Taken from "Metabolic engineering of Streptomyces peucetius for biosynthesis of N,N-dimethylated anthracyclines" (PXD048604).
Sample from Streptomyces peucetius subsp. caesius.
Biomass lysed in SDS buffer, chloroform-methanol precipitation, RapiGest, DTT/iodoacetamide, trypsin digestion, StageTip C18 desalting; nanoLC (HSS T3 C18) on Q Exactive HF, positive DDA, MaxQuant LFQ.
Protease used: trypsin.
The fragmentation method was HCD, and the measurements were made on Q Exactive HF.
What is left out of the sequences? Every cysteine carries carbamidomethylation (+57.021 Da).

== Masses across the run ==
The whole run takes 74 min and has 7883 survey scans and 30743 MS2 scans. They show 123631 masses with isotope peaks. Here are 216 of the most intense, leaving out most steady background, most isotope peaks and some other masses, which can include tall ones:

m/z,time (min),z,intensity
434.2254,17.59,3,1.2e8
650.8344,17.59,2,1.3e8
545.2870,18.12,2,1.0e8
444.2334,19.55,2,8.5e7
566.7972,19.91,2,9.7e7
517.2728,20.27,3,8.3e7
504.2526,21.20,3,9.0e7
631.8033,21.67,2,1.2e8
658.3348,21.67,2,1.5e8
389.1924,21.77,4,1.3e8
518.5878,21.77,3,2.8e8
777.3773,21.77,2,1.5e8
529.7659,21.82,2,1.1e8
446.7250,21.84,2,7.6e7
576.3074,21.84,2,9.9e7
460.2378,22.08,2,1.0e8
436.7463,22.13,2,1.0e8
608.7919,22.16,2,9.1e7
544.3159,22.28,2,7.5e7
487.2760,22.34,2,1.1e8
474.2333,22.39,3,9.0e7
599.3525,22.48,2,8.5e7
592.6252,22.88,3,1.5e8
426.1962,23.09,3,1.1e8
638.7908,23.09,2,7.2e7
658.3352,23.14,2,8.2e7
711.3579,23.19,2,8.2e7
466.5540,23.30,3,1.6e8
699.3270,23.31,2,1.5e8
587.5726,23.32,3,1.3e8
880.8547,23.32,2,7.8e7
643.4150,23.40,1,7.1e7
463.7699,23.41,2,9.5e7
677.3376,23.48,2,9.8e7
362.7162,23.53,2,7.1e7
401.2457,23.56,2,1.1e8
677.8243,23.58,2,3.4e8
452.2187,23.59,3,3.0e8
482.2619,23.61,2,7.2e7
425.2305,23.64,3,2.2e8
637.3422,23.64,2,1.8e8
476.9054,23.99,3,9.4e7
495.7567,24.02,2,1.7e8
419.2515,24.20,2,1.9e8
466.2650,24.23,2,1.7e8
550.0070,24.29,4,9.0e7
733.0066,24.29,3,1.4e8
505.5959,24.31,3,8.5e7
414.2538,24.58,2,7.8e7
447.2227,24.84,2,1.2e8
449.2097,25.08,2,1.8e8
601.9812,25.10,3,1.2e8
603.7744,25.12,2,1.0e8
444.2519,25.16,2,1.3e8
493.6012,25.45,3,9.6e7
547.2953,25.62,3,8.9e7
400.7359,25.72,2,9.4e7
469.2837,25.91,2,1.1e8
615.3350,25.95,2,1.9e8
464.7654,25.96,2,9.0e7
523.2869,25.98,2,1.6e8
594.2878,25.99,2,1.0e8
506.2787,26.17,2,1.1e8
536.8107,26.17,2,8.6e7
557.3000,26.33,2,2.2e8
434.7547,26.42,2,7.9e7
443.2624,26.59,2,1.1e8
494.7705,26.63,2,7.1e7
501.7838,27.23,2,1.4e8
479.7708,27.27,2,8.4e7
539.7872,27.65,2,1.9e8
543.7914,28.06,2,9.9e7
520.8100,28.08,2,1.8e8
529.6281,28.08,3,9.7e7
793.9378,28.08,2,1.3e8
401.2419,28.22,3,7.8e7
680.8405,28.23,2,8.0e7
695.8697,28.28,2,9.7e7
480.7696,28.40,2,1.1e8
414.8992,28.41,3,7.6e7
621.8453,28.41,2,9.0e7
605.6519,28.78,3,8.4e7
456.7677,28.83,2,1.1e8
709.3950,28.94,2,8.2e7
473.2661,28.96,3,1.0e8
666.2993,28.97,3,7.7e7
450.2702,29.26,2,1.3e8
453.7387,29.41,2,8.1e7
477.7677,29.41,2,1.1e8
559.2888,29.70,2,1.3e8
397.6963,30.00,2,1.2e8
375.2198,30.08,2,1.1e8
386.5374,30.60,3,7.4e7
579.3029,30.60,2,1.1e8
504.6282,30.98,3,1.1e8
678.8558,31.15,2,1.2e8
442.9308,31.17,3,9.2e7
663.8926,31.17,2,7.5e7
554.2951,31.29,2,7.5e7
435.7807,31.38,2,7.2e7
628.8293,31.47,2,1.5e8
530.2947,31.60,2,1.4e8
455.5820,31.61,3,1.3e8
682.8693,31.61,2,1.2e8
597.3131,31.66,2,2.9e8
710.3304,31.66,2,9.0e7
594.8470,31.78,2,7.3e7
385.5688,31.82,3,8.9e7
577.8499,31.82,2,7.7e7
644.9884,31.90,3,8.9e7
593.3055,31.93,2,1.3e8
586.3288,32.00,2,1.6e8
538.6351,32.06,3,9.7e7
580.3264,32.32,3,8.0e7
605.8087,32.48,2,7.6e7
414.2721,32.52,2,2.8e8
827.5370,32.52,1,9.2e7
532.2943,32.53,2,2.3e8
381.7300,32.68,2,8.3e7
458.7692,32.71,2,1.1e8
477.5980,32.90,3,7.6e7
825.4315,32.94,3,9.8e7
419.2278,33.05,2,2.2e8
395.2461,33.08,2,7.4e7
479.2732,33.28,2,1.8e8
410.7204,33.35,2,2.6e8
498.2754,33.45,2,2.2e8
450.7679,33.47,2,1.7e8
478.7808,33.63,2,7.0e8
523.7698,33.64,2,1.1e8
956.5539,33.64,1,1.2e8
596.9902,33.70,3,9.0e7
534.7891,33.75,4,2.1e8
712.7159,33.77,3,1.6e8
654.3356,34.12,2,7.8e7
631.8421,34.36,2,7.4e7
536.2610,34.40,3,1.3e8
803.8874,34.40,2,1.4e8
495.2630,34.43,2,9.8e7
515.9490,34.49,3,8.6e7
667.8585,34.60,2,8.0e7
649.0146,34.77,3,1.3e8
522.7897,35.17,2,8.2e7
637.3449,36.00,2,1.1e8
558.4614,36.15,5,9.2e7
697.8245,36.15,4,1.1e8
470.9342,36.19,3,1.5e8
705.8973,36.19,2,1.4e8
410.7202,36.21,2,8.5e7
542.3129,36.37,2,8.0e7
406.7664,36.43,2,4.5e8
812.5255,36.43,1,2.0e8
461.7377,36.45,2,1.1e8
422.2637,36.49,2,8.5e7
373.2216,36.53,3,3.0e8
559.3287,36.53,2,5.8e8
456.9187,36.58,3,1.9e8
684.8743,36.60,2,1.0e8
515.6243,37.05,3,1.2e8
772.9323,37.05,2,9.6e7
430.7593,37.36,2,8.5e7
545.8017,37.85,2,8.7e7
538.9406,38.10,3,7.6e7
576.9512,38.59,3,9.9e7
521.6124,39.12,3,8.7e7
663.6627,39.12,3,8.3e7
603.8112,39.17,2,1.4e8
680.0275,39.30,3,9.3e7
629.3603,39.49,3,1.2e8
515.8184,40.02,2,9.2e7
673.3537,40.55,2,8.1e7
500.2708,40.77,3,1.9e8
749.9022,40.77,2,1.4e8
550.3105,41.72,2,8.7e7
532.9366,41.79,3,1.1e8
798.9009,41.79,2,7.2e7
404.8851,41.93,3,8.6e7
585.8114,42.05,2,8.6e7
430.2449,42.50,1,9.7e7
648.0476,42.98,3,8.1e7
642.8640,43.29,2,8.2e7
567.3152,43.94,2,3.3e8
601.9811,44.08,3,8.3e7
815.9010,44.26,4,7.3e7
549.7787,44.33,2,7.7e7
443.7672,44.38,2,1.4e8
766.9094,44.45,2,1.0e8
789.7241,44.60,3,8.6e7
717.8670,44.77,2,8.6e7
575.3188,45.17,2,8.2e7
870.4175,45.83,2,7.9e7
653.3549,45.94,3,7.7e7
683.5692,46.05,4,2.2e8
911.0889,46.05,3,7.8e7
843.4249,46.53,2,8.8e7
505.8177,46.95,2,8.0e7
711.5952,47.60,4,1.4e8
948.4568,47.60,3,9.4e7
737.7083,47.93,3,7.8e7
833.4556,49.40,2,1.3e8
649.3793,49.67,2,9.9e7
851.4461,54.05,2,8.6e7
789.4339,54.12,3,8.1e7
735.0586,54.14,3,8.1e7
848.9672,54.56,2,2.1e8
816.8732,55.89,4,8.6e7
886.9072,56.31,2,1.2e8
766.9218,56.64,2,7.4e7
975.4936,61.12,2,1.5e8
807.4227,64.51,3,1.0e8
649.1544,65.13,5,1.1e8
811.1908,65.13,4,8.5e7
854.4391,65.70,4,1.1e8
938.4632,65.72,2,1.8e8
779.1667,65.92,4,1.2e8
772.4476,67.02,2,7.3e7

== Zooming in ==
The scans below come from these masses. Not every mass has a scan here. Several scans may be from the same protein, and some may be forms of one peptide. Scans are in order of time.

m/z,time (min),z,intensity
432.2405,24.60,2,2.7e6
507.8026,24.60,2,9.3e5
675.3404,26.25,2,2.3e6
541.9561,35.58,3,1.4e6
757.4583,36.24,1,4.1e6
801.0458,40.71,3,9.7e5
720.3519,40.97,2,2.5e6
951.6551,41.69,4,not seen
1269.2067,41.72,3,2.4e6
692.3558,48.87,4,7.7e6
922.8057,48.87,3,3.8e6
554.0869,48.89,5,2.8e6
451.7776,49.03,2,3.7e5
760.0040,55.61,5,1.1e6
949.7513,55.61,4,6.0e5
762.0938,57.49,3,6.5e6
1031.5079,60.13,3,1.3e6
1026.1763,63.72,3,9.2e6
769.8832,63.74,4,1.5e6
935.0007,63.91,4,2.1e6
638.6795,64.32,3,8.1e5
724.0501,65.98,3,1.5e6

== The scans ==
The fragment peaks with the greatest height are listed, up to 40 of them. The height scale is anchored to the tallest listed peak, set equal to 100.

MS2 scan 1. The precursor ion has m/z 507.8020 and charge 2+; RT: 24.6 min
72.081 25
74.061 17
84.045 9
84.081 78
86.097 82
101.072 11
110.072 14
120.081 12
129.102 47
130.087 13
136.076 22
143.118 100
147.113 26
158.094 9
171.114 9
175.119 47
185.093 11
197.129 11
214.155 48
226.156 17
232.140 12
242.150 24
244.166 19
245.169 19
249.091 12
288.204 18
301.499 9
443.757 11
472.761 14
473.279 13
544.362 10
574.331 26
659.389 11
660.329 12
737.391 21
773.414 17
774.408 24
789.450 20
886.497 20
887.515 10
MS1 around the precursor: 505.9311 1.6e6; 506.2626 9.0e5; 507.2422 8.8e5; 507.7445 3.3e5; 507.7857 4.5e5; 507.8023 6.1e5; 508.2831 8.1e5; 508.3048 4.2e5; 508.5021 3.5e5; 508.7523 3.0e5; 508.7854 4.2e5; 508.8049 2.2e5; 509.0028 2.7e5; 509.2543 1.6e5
Proposed peptides:
1) KPTGTLEIR 0.98
Fragment matches:
| m/z | ion |
|---|---|
| 86.097 | imm L/I |
| 84.081 | imm K-NH3 |
| 175.119 | y1 |
| 789.450 | y7 |
| 886.497 | y8 |
| 288.204 | y2 |
| 226.156 | b2 |
| 74.061 | imm T |
| 443.757 | y8++ |
| 158.094 | y1-NH3 |
| 84.045 | imm E-H2O |
Further peaks fit a co-eluting peptide: AGLDDLQKR [z=2] - b3 242.150, y4 544.362, y5 659.389, y6 774.408

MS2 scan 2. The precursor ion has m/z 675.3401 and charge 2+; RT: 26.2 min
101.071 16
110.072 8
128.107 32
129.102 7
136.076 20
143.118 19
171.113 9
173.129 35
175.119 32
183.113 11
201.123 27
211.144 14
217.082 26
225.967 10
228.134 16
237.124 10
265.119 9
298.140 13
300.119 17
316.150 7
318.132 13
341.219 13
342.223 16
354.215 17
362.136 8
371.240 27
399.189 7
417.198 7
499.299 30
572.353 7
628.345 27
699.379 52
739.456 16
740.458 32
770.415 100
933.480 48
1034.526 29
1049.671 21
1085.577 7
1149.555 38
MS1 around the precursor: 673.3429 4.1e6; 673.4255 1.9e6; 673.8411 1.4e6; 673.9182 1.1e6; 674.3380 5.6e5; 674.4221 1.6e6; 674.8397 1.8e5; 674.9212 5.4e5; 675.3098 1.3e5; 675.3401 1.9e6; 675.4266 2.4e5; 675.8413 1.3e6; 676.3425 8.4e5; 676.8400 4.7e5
Proposed peptides:
1) VTDTYAAEQPVR 0.99
Fragment matches:
| m/z | ion |
|---|---|
| 770.415 | y7 |
| 699.379 | y6 |
| 933.480 | y8 |
| 1149.555 | y10 |
| 173.129 | a2 |
| 175.119 | y1 |
| 499.299 | y4 |
| 1034.526 | y9 |
| 628.345 | y5 |
| 201.123 | b2 |
| 371.240 | y3 |
| 217.082 | int(TD) |
| 136.076 | imm Y |
| 354.215 | y3-NH3 |
| 300.119 | int(TDT-H2O) |
| 101.071 | imm Q |
| 298.140 | b3-H2O |
| 318.132 | int(TDT) |
| 183.113 | b2-H2O |
| 237.124 | int(TY-CO) |
| 265.119 | int(TY) |
| 399.189 | b4-H2O |
| 316.150 | b3 |
| 417.198 | b4 |

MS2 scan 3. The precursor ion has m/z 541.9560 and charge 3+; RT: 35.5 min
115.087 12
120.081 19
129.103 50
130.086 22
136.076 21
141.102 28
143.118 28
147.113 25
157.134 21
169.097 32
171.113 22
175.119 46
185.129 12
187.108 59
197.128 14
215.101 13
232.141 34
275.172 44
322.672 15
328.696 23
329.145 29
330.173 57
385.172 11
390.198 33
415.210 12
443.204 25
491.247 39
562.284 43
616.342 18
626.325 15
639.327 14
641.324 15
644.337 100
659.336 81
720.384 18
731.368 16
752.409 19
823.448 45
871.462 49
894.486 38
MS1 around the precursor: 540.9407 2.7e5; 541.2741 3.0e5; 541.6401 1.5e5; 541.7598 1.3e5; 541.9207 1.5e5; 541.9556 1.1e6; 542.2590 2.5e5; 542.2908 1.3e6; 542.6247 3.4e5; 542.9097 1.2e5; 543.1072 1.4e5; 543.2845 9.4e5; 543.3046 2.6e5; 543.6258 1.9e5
Proposed peptides:
1) GTFHPVLAAAPATN[Deamidated]GAK 0.99
Fragment matches:
| m/z | ion |
|---|---|
| 659.336 | y7 |
| 330.173 | y7++ |
| 129.103 | y1-H2O |
| 823.448 | b8 |
| 275.172 | y3 |
| 562.284 | y6 |
| 491.247 | y5 |
| 894.486 | b9 |
| 390.198 | y4 |
| 169.097 | int(AP) |
| 141.102 | int(AP-CO) |
| 147.113 | y1 |
| 443.204 | b4 |
| 130.086 | y1-NH3 |
| 157.134 | int(LA-CO) |
| 120.081 | imm F |
| 752.409 | b7 |
| 641.324 | y7-H2O |
| 197.128 | int(PV) |
| 639.327 | b6 |
| 185.129 | int(LA) |
| 415.210 | a4 |
| 385.172 | int(PATN[Deamidated]) |

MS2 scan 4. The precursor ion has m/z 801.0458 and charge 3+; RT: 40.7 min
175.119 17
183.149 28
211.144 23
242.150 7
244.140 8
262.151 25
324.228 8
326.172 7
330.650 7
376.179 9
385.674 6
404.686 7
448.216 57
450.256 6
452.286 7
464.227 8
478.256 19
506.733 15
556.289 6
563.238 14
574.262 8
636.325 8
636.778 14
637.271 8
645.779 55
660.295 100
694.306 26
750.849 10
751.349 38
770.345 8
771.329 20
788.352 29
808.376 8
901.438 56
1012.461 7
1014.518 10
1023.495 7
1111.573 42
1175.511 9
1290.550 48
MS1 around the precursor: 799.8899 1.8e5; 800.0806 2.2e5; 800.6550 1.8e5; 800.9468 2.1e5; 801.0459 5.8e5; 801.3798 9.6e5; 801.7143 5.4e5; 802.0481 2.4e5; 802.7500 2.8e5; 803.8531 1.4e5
Proposed peptides:
1) RSPHGTN[Deamidated]GFGYDPILQPDGESR 0.98
Fragment matches:
| m/z | ion |
|---|---|
| 660.295 | y6 |
| 448.216 | y4 |
| 901.438 | y8 |
| 645.779 | b12++ |
| 1290.550 | b12 |
| 1111.573 | y10 |
| 751.349 | b7 |
| 788.352 | y7 |
| 183.149 | int(PI-CO) |
| 694.306 | b13++ |
| 262.151 | y2 |
| 211.144 | int(PI) |
| 771.329 | y7-NH3 |
| 478.256 | b4 |
| 175.119 | y1 |
| 506.733 | b10++ |
| 636.778 | b12-H2O++ |
| 563.238 | y5 |
| 750.849 | b14++ |
| 1014.518 | y9 |
| 1175.511 | b11 |
| 376.179 | b7++ |
| 636.325 | b6 |
| 808.376 | b8 |
| 770.345 | y7-H2O |
| 244.140 | b2 |
| 637.271 | b12-NH3++ |
| 324.228 | int(PIL) |
| 1012.461 | b10 |
| 330.650 | y6++ |
| 242.150 | int(LQ) |
| 326.172 | int(DPI) |
| 404.686 | b8++ |
| 452.286 | int(PILQ) |
| 556.289 | y10++ |
| 450.256 | a4 |
| 385.674 | y7-H2O++ |

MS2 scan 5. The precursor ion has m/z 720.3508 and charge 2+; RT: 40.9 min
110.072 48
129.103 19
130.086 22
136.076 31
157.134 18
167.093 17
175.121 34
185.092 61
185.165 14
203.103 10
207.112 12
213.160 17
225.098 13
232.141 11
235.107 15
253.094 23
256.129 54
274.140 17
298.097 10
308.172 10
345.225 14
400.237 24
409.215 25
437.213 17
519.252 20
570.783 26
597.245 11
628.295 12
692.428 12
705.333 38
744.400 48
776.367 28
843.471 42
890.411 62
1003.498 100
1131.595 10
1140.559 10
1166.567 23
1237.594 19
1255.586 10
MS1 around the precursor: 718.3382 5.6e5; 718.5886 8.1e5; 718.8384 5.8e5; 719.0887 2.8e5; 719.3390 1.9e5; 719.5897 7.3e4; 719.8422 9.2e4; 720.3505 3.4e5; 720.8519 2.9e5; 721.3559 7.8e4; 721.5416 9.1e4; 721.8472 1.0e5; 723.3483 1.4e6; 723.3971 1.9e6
Proposed peptides:
1) TTAYLNAWSQER 0.99
Fragment matches:
| m/z | ion |
|---|---|
| 1003.498 | y8 |
| 890.411 | y7 |
| 185.092 | b2-H2O |
| 256.129 | b3-H2O |
| 705.333 | y5 |
| 175.121 | y1 |
| 136.076 | imm Y |
| 776.367 | y6 |
| 1166.567 | y9 |
| 519.252 | y4 |
| 1237.594 | y10 |
| 274.140 | b3 |
| 235.107 | int(AY) |
| 207.112 | int(AY-CO) |
| 203.103 | b2 |

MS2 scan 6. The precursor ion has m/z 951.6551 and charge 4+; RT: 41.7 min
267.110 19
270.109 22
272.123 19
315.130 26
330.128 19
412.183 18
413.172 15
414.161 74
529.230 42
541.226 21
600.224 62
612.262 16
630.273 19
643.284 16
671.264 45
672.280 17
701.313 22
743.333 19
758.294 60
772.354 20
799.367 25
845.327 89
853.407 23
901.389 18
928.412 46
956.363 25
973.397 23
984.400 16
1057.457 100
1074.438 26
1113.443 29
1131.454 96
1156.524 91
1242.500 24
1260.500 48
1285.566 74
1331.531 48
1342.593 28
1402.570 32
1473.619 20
Proposed peptides:
1) NAEAGREAEEVEGTEEAGAETAEAAAEGTQSSAGEHEE 0.99
Fragment matches:
| m/z | ion |
|---|---|
| 1057.457 | b10 |
| 1131.454 | y11 |
| 1156.524 | b11 |
| 845.327 | y8 |
| 1285.566 | b12 |
| 414.161 | y3 |
| 600.224 | y5 |
| 758.294 | y7 |
| 1260.500 | y12 |
| 1331.531 | y13 |
| 928.412 | b9 |
| 671.264 | y6 |
| 529.230 | b10++ |
| 1402.570 | y14 |
| 1113.443 | y11-H2O |
| 1342.593 | b13 |
| 1074.438 | y10 |
| 315.130 | b3 |
| 799.367 | b8 |
| 956.363 | y9-NH3 |
| 1242.500 | y12-H2O |
| 973.397 | y9 |
| 1473.619 | y15 |
| 272.123 | int(AEA) |
| 267.110 | int(EH) |
| 330.128 | int(EAE) |
| 643.284 | b12++ |

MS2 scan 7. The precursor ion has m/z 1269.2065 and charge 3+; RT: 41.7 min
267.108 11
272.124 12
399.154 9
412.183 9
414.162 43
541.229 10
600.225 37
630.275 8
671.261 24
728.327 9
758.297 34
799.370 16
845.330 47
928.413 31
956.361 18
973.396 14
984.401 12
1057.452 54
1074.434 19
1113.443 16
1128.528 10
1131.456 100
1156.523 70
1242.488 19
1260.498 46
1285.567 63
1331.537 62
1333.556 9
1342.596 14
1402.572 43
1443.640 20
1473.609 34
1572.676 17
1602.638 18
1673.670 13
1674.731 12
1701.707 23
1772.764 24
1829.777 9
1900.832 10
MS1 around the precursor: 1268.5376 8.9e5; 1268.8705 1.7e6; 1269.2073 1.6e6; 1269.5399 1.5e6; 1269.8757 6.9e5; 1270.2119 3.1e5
Proposed peptides:
1) NAEAGREAEEVEGTEEAGAETAEAAAEGTQSSAGEHEE isolated at M+2 0.99
Fragment matches:
| m/z | ion |
|---|---|
| 1131.456 | y11 |
| 1156.523 | b11 |
| 1285.567 | b12 |
| 1331.537 | y13 |
| 1057.452 | b10 |
| 845.330 | y8 |
| 1260.498 | y12 |
| 414.162 | y3 |
| 1402.572 | y14 |
| 600.225 | y5 |
| 1473.609 | y15 |
| 758.297 | y7 |
| 928.413 | b9 |
| 1772.764 | b17 |
| 671.261 | y6 |
| 1701.707 | b16 |
| 1443.640 | b14 |
| 1242.488 | y12-H2O |
| 1074.434 | y10 |
| 1602.638 | y16 |
| 956.361 | y9-NH3 |
| 1572.676 | b15 |
| 799.370 | b8 |
| 1113.443 | y11-H2O |
| 973.396 | y9 |
| 1342.596 | b13 |
| 272.124 | int(AEA) |
| 267.108 | int(EH) |
| 1128.528 | a11 |
| 1900.832 | b19 |
| 728.327 | b7 |
| 1829.777 | b18 |

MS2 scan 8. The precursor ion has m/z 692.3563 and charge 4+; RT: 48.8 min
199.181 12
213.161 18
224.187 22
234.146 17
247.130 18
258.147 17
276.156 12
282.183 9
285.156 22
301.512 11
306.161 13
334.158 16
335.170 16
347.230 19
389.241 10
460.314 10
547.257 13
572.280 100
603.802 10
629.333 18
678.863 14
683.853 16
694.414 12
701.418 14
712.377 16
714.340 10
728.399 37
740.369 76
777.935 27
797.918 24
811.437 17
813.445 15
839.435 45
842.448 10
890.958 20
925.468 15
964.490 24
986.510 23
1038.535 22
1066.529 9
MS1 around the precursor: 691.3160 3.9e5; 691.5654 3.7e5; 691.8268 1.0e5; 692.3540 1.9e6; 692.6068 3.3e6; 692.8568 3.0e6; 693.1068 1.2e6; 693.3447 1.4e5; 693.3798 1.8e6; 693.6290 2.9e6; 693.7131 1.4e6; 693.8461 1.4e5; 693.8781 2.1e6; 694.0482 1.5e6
Proposed peptides:
1) ARATGDPAVFWLDEGRAHDAQLIEK 0.90
Fragment matches:
| m/z | ion |
|---|---|
| 572.280 | b6 |
| 740.369 | b8 |
| 839.435 | b9 |
| 797.918 | y14++ |
| 964.490 | y16++ |
| 986.510 | b10 |
| 890.958 | y15++ |
| 258.147 | y2-H2O |
| 334.158 | int(FW) |
| 335.170 | b7++ |
| 712.377 | a8 |
| 683.853 | y12++ |
| 701.418 | y6 |
| 306.161 | int(FW-CO) |
| 276.156 | y2 |
| 389.241 | y3 |

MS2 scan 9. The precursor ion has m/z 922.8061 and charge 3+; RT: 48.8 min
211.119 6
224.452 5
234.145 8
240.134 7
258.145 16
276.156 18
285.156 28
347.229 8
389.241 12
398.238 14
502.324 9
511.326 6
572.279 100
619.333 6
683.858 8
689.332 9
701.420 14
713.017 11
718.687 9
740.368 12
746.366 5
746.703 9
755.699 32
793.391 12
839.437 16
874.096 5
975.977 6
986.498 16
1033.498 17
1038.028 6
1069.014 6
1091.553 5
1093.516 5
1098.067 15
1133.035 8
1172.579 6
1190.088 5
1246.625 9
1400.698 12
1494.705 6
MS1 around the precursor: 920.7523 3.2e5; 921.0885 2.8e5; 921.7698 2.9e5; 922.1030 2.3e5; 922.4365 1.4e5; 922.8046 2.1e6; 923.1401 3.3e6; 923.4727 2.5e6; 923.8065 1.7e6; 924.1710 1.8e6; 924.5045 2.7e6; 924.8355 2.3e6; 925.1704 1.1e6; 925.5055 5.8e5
The same neutral mass as scan 8, at another charge and at about the same time. Shared peaks include scan 8's b6, b8, b9, b10, y2, y3, y6 and y12++.
Proposed peptides:
1) ARATGDPAVFWLDEGRAHDAQLIEK 0.99
Fragment matches:
| m/z | ion |
|---|---|
| 572.279 | b6 |
| 276.156 | y2 |
| 1033.498 | b19++ |
| 839.437 | b9 |
| 258.145 | y2-H2O |
| 986.498 | b10 |
| 1098.067 | y19++ |
| 701.420 | y6 |
| 740.368 | b8 |
| 389.241 | y3 |
| 1400.698 | b13 |
| 502.324 | y4 |
| 683.858 | y12++ |
| 1133.035 | b21++ |
| 211.119 | b2-NH3 |
| 1069.014 | b20++ |
| 619.333 | y11++ |
| 975.977 | b18++ |
| 1172.579 | b11 |

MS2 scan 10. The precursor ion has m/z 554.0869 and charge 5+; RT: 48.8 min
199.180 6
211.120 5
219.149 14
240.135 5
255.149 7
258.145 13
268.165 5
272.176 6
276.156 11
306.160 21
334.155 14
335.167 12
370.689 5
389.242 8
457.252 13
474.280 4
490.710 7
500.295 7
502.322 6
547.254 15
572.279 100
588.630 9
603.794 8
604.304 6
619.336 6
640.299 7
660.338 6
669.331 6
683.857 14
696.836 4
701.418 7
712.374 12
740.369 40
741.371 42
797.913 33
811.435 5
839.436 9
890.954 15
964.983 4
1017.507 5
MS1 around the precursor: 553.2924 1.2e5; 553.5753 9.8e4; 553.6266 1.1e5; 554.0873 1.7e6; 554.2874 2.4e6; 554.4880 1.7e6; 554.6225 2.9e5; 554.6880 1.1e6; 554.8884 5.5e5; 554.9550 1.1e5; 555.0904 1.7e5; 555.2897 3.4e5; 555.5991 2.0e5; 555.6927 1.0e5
Same neutral mass as scan 9, in a different charge state and at about the same time. The peaks in common include scan 9's b8, b9, y2, y3, y4, y6, y11++ and y12++.
Proposed peptides:
1) ARATGDPAVFWLDEGRAHDAQLIEK 0.99
Fragment matches:
| m/z | ion |
|---|---|
| 572.279 | b6 |
| 741.371 | y13++ |
| 740.369 | b8 |
| 797.913 | y14++ |
| 306.160 | int(FW-CO) |
| 890.954 | y15++ |
| 683.857 | y12++ |
| 334.155 | int(FW) |
| 258.145 | y2-H2O |
| 457.252 | b5 |
| 712.374 | a8 |
| 335.167 | b7++ |
| 276.156 | y2 |
| 839.436 | b9 |
| 389.242 | y3 |
| 701.418 | y6 |
| 669.331 | b7 |
| 619.336 | y11++ |
| 502.322 | y4 |
| 268.165 | int(PAV) |
| 370.689 | b8++ |
| 211.120 | b2-NH3 |

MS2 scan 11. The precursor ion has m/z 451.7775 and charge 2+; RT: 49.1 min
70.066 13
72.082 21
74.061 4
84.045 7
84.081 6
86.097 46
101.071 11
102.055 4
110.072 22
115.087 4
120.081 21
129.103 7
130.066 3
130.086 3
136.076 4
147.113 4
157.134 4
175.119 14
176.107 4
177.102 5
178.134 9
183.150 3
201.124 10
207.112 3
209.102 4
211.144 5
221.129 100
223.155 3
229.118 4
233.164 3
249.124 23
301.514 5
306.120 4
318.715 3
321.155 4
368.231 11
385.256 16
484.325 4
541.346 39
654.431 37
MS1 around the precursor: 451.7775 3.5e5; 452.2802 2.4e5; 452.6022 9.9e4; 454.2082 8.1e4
Proposed peptides:
1) TFLGVPIR 0.99
Fragment matches:
| m/z | ion |
|---|---|
| 221.129 | a2 |
| 86.097 | imm L/I |
| 541.346 | y5 |
| 654.431 | y6 |
| 249.124 | b2 |
| 120.081 | imm F |
| 72.082 | imm V |
| 385.256 | y3 |
| 175.119 | y1 |
| 70.066 | imm P |
| 368.231 | y3-NH3 |
| 211.144 | int(PI) |
| 484.325 | y4 |
| 74.061 | a1 |
| 183.150 | int(PI-CO) |

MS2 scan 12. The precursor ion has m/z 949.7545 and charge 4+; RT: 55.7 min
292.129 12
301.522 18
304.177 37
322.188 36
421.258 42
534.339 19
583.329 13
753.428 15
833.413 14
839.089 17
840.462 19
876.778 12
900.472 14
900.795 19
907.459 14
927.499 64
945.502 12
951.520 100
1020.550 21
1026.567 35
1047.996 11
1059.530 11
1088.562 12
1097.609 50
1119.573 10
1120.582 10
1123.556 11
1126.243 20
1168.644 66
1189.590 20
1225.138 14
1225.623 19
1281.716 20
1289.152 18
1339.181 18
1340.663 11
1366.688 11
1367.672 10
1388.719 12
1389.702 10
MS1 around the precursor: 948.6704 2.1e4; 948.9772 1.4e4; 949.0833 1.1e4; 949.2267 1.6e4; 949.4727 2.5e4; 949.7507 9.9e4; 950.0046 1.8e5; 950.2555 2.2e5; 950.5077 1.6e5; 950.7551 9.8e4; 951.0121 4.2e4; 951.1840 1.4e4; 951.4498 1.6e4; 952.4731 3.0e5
Proposed peptides:
1) HALVLSNDGLVTGASTGLAREDAEHLAAVSSGLHSLAR 0.90
Fragment matches:
| m/z | ion |
|---|---|
| 1168.644 | y12 |
| 927.499 | y9 |
| 1097.609 | y11 |
| 421.258 | b4 |
| 304.177 | b3-H2O |
| 322.188 | b3 |
| 1026.567 | y10 |
| 1020.550 | b10 |
| 1281.716 | y13 |
| 1189.590 | b24++ |
| 534.339 | b5 |
| 840.462 | y8 |
| 1339.181 | y27++ |
| 839.089 | b25+++ |
| 753.428 | y7 |
| 907.459 | b9 |
| 900.472 | b27+++ |
| 833.413 | b8-NH3 |
| 583.329 | y5 |
| 876.778 | b26+++ |
| 945.502 | precursor-NH3++++ |
| 1388.719 | y28++ |

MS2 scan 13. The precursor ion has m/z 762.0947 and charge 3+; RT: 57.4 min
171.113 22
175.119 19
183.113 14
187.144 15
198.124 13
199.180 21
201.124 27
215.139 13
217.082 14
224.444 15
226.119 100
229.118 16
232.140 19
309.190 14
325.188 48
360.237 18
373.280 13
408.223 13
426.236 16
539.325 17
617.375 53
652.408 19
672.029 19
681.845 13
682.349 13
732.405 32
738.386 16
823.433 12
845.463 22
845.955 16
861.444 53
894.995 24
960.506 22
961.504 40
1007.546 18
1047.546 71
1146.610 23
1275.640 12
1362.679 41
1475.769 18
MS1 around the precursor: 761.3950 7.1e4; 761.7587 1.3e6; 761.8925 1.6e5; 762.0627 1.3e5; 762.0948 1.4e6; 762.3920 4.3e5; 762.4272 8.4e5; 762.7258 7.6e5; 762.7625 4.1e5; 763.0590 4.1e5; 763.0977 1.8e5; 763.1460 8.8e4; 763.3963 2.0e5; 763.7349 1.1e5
Proposed peptides: unknown

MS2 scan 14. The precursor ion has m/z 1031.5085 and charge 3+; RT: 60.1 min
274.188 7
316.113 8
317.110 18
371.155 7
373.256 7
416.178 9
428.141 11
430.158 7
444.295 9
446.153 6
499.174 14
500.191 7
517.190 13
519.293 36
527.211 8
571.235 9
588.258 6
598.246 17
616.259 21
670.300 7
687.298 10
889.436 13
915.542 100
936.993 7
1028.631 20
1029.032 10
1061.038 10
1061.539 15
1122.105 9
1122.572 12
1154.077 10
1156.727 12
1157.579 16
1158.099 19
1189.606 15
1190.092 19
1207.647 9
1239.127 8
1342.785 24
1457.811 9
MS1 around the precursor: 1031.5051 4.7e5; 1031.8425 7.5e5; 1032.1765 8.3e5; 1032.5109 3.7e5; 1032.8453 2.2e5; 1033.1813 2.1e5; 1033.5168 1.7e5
Proposed peptides:
1) VSGGDEAVAWTM[Oxidation]TGEQDGEKLPFNLAVVR 0.99
Fragment matches:
| m/z | ion |
|---|---|
| 915.542 | y8 |
| 1342.785 | y12 |
| 616.259 | b7 |
| 1028.631 | y9 |
| 317.110 | int(SGGD) |
| 598.246 | b7-H2O |
| 1061.539 | y19++ isotope |
| 1189.606 | y21++ |
| 1156.727 | y10 |
| 1154.077 | y20++ |
| 1061.038 | y19++ |
| 1029.032 | y19-CH4SO++ |
| 1457.811 | y13 |
| 416.178 | b5 |
| 444.295 | y4 |
| 316.113 | int(DEA) |
| 527.211 | b6-H2O |
| 1239.127 | y22++ |
| 430.158 | int(GEQD) |
| 373.256 | y3 |
| 274.188 | y2 |
| 936.993 | y17++ |

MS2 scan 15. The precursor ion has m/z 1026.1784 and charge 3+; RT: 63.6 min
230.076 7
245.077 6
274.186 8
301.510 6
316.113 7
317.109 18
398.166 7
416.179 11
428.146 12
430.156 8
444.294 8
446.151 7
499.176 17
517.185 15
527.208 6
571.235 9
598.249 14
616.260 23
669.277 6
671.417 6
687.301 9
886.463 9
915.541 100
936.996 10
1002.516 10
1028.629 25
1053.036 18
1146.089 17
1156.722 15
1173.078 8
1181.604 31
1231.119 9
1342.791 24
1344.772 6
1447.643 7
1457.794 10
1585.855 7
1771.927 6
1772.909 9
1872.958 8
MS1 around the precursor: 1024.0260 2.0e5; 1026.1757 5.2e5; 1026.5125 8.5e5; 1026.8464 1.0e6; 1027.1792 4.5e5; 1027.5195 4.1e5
Against scan 14, this peptide measures about 15.99 Da lighter. Shared peaks include that scan's y2, y4, y8, y9, y10, y12, y13 and y17++. Shifted by that mass, divided by the ion's charge: scan 14's y19++ to 1053.036, y20++ to 1146.089, y21++ to 1181.604, y22++ to 1231.119.
Proposed peptides:
1) VSGGDEAVAWTMTGEQDGEKLPFNLAVVR 0.99
Fragment matches:
| m/z | ion |
|---|---|
| 915.541 | y8 |
| 1181.604 | y21++ |
| 1028.629 | y9 |
| 1342.791 | y12 |
| 616.260 | b7 |
| 1053.036 | y19++ |
| 317.109 | int(SGGD) |
| 1146.089 | y20++ |
| 1156.722 | y10 |
| 598.249 | b7-H2O |
| 416.179 | b5 |
| 1002.516 | y18++ |
| 1457.794 | y13 |
| 936.996 | y17++ |
| 1231.119 | y22++ |
| 886.463 | y16++ |
| 430.156 | int(GEQD) |
| 1173.078 | y21-NH3++ |
| 444.294 | y4 |
| 1872.958 | y17 |
| 274.186 | y2 |
| 398.166 | b5-H2O |
| 230.076 | int(GGD) |
| 1585.855 | y14 |
| 316.113 | int(DEA) |
| 245.077 | int(DE) |
| 671.417 | y6 |
| 1771.927 | y16 |
| 527.208 | b6-H2O |

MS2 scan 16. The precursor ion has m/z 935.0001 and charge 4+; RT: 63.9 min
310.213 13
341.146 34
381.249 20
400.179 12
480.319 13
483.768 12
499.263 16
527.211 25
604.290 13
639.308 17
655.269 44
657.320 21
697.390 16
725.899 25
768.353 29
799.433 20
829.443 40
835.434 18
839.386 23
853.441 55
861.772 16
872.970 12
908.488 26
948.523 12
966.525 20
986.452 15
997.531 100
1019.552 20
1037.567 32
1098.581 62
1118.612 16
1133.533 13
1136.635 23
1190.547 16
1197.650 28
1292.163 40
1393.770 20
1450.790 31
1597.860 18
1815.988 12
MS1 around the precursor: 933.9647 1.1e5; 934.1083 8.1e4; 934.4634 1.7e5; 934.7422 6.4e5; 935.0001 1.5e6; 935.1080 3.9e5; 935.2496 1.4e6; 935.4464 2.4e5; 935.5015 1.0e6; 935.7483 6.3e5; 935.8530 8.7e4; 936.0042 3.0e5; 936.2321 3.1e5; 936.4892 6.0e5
Proposed peptides: not identified

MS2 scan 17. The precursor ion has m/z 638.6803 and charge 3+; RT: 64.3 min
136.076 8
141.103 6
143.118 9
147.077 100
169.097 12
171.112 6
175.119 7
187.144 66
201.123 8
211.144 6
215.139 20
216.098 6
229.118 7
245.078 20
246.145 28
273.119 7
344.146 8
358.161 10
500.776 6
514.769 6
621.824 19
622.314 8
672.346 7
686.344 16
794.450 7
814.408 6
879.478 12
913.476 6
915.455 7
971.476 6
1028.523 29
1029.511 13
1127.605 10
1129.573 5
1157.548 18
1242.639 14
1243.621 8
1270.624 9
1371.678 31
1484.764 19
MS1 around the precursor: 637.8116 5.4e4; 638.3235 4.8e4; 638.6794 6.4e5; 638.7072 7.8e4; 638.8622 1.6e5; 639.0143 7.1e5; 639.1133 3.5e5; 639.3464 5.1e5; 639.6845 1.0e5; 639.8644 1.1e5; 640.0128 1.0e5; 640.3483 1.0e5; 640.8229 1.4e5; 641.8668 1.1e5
Proposed peptides: unassigned

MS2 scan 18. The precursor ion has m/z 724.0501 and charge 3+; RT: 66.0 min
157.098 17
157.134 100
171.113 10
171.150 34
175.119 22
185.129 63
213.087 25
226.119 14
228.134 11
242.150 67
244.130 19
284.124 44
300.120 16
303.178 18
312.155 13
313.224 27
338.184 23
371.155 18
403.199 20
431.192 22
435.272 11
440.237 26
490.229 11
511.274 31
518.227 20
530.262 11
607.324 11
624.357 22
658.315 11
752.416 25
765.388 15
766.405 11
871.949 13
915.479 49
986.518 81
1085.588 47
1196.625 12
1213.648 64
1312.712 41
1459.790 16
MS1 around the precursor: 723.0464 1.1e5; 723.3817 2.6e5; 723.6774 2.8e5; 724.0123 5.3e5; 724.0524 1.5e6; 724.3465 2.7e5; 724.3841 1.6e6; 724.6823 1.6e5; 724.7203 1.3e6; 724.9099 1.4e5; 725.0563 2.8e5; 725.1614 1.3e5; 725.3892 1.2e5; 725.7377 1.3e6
Proposed peptides:
1) ALGVSPDAFVQVAYQLAHQR 0.90
Fragment matches:
| m/z | ion |
|---|---|
| 157.134 | a2 |
| 986.518 | y8 |
| 242.150 | b3 |
| 1213.648 | y10 |
| 185.129 | b2 |
| 915.479 | y7 |
| 1085.588 | y9 |
| 284.124 | int(PDA) |
| 1312.712 | y11 |
| 511.274 | y4 |
| 440.237 | y3 |
| 213.087 | int(PD) |
| 752.416 | y6 |
| 624.357 | y5 |
| 175.119 | y1 |
| 431.192 | int(PDAF) |
| 244.130 | int(GVS) |
| 371.155 | int(SPDA) |
| 303.178 | y2 |
| 157.098 | int(GV) |
| 300.120 | int(SPD) |
| 1459.790 | y12 |
| 226.119 | int(GVS-H2O) |
| 871.949 | y15++ |
| 1196.625 | y10-NH3 |
| 607.324 | y10++ |
| 228.134 | int(VQ) |
| 530.262 | int(PDAFV) |
| 171.113 | int(LG) |

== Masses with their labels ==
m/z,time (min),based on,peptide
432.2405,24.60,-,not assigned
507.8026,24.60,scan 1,KPTGTLEIR
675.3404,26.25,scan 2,VTDTYAAEQPVR
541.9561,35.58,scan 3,GTFHPVLAAAPATN[Deamidated]GAK
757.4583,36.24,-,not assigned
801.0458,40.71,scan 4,RSPHGTN[Deamidated]GFGYDPILQPDGESR
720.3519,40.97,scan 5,TTAYLNAWSQER
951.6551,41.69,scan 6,NAEAGREAEEVEGTEEAGAETAEAAAEGTQSSAGEHEE
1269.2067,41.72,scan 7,NAEAGREAEEVEGTEEAGAETAEAAAEGTQSSAGEHEE isolated at M+2
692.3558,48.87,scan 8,ARATGDPAVFWLDEGRAHDAQLIEK
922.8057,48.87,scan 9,ARATGDPAVFWLDEGRAHDAQLIEK
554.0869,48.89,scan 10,ARATGDPAVFWLDEGRAHDAQLIEK
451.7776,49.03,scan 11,TFLGVPIR
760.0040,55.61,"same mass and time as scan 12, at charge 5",HALVLSNDGLVTGASTGLAREDAEHLAAVSSGLHSLAR
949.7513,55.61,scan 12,HALVLSNDGLVTGASTGLAREDAEHLAAVSSGLHSLAR
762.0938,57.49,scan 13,not assigned
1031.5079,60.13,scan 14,VSGGDEAVAWTM[Oxidation]TGEQDGEKLPFNLAVVR
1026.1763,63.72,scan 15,VSGGDEAVAWTMTGEQDGEKLPFNLAVVR
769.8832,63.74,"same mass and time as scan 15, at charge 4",VSGGDEAVAWTMTGEQDGEKLPFNLAVVR
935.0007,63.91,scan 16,not assigned
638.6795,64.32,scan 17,not assigned
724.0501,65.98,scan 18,ALGVSPDAFVQVAYQLAHQR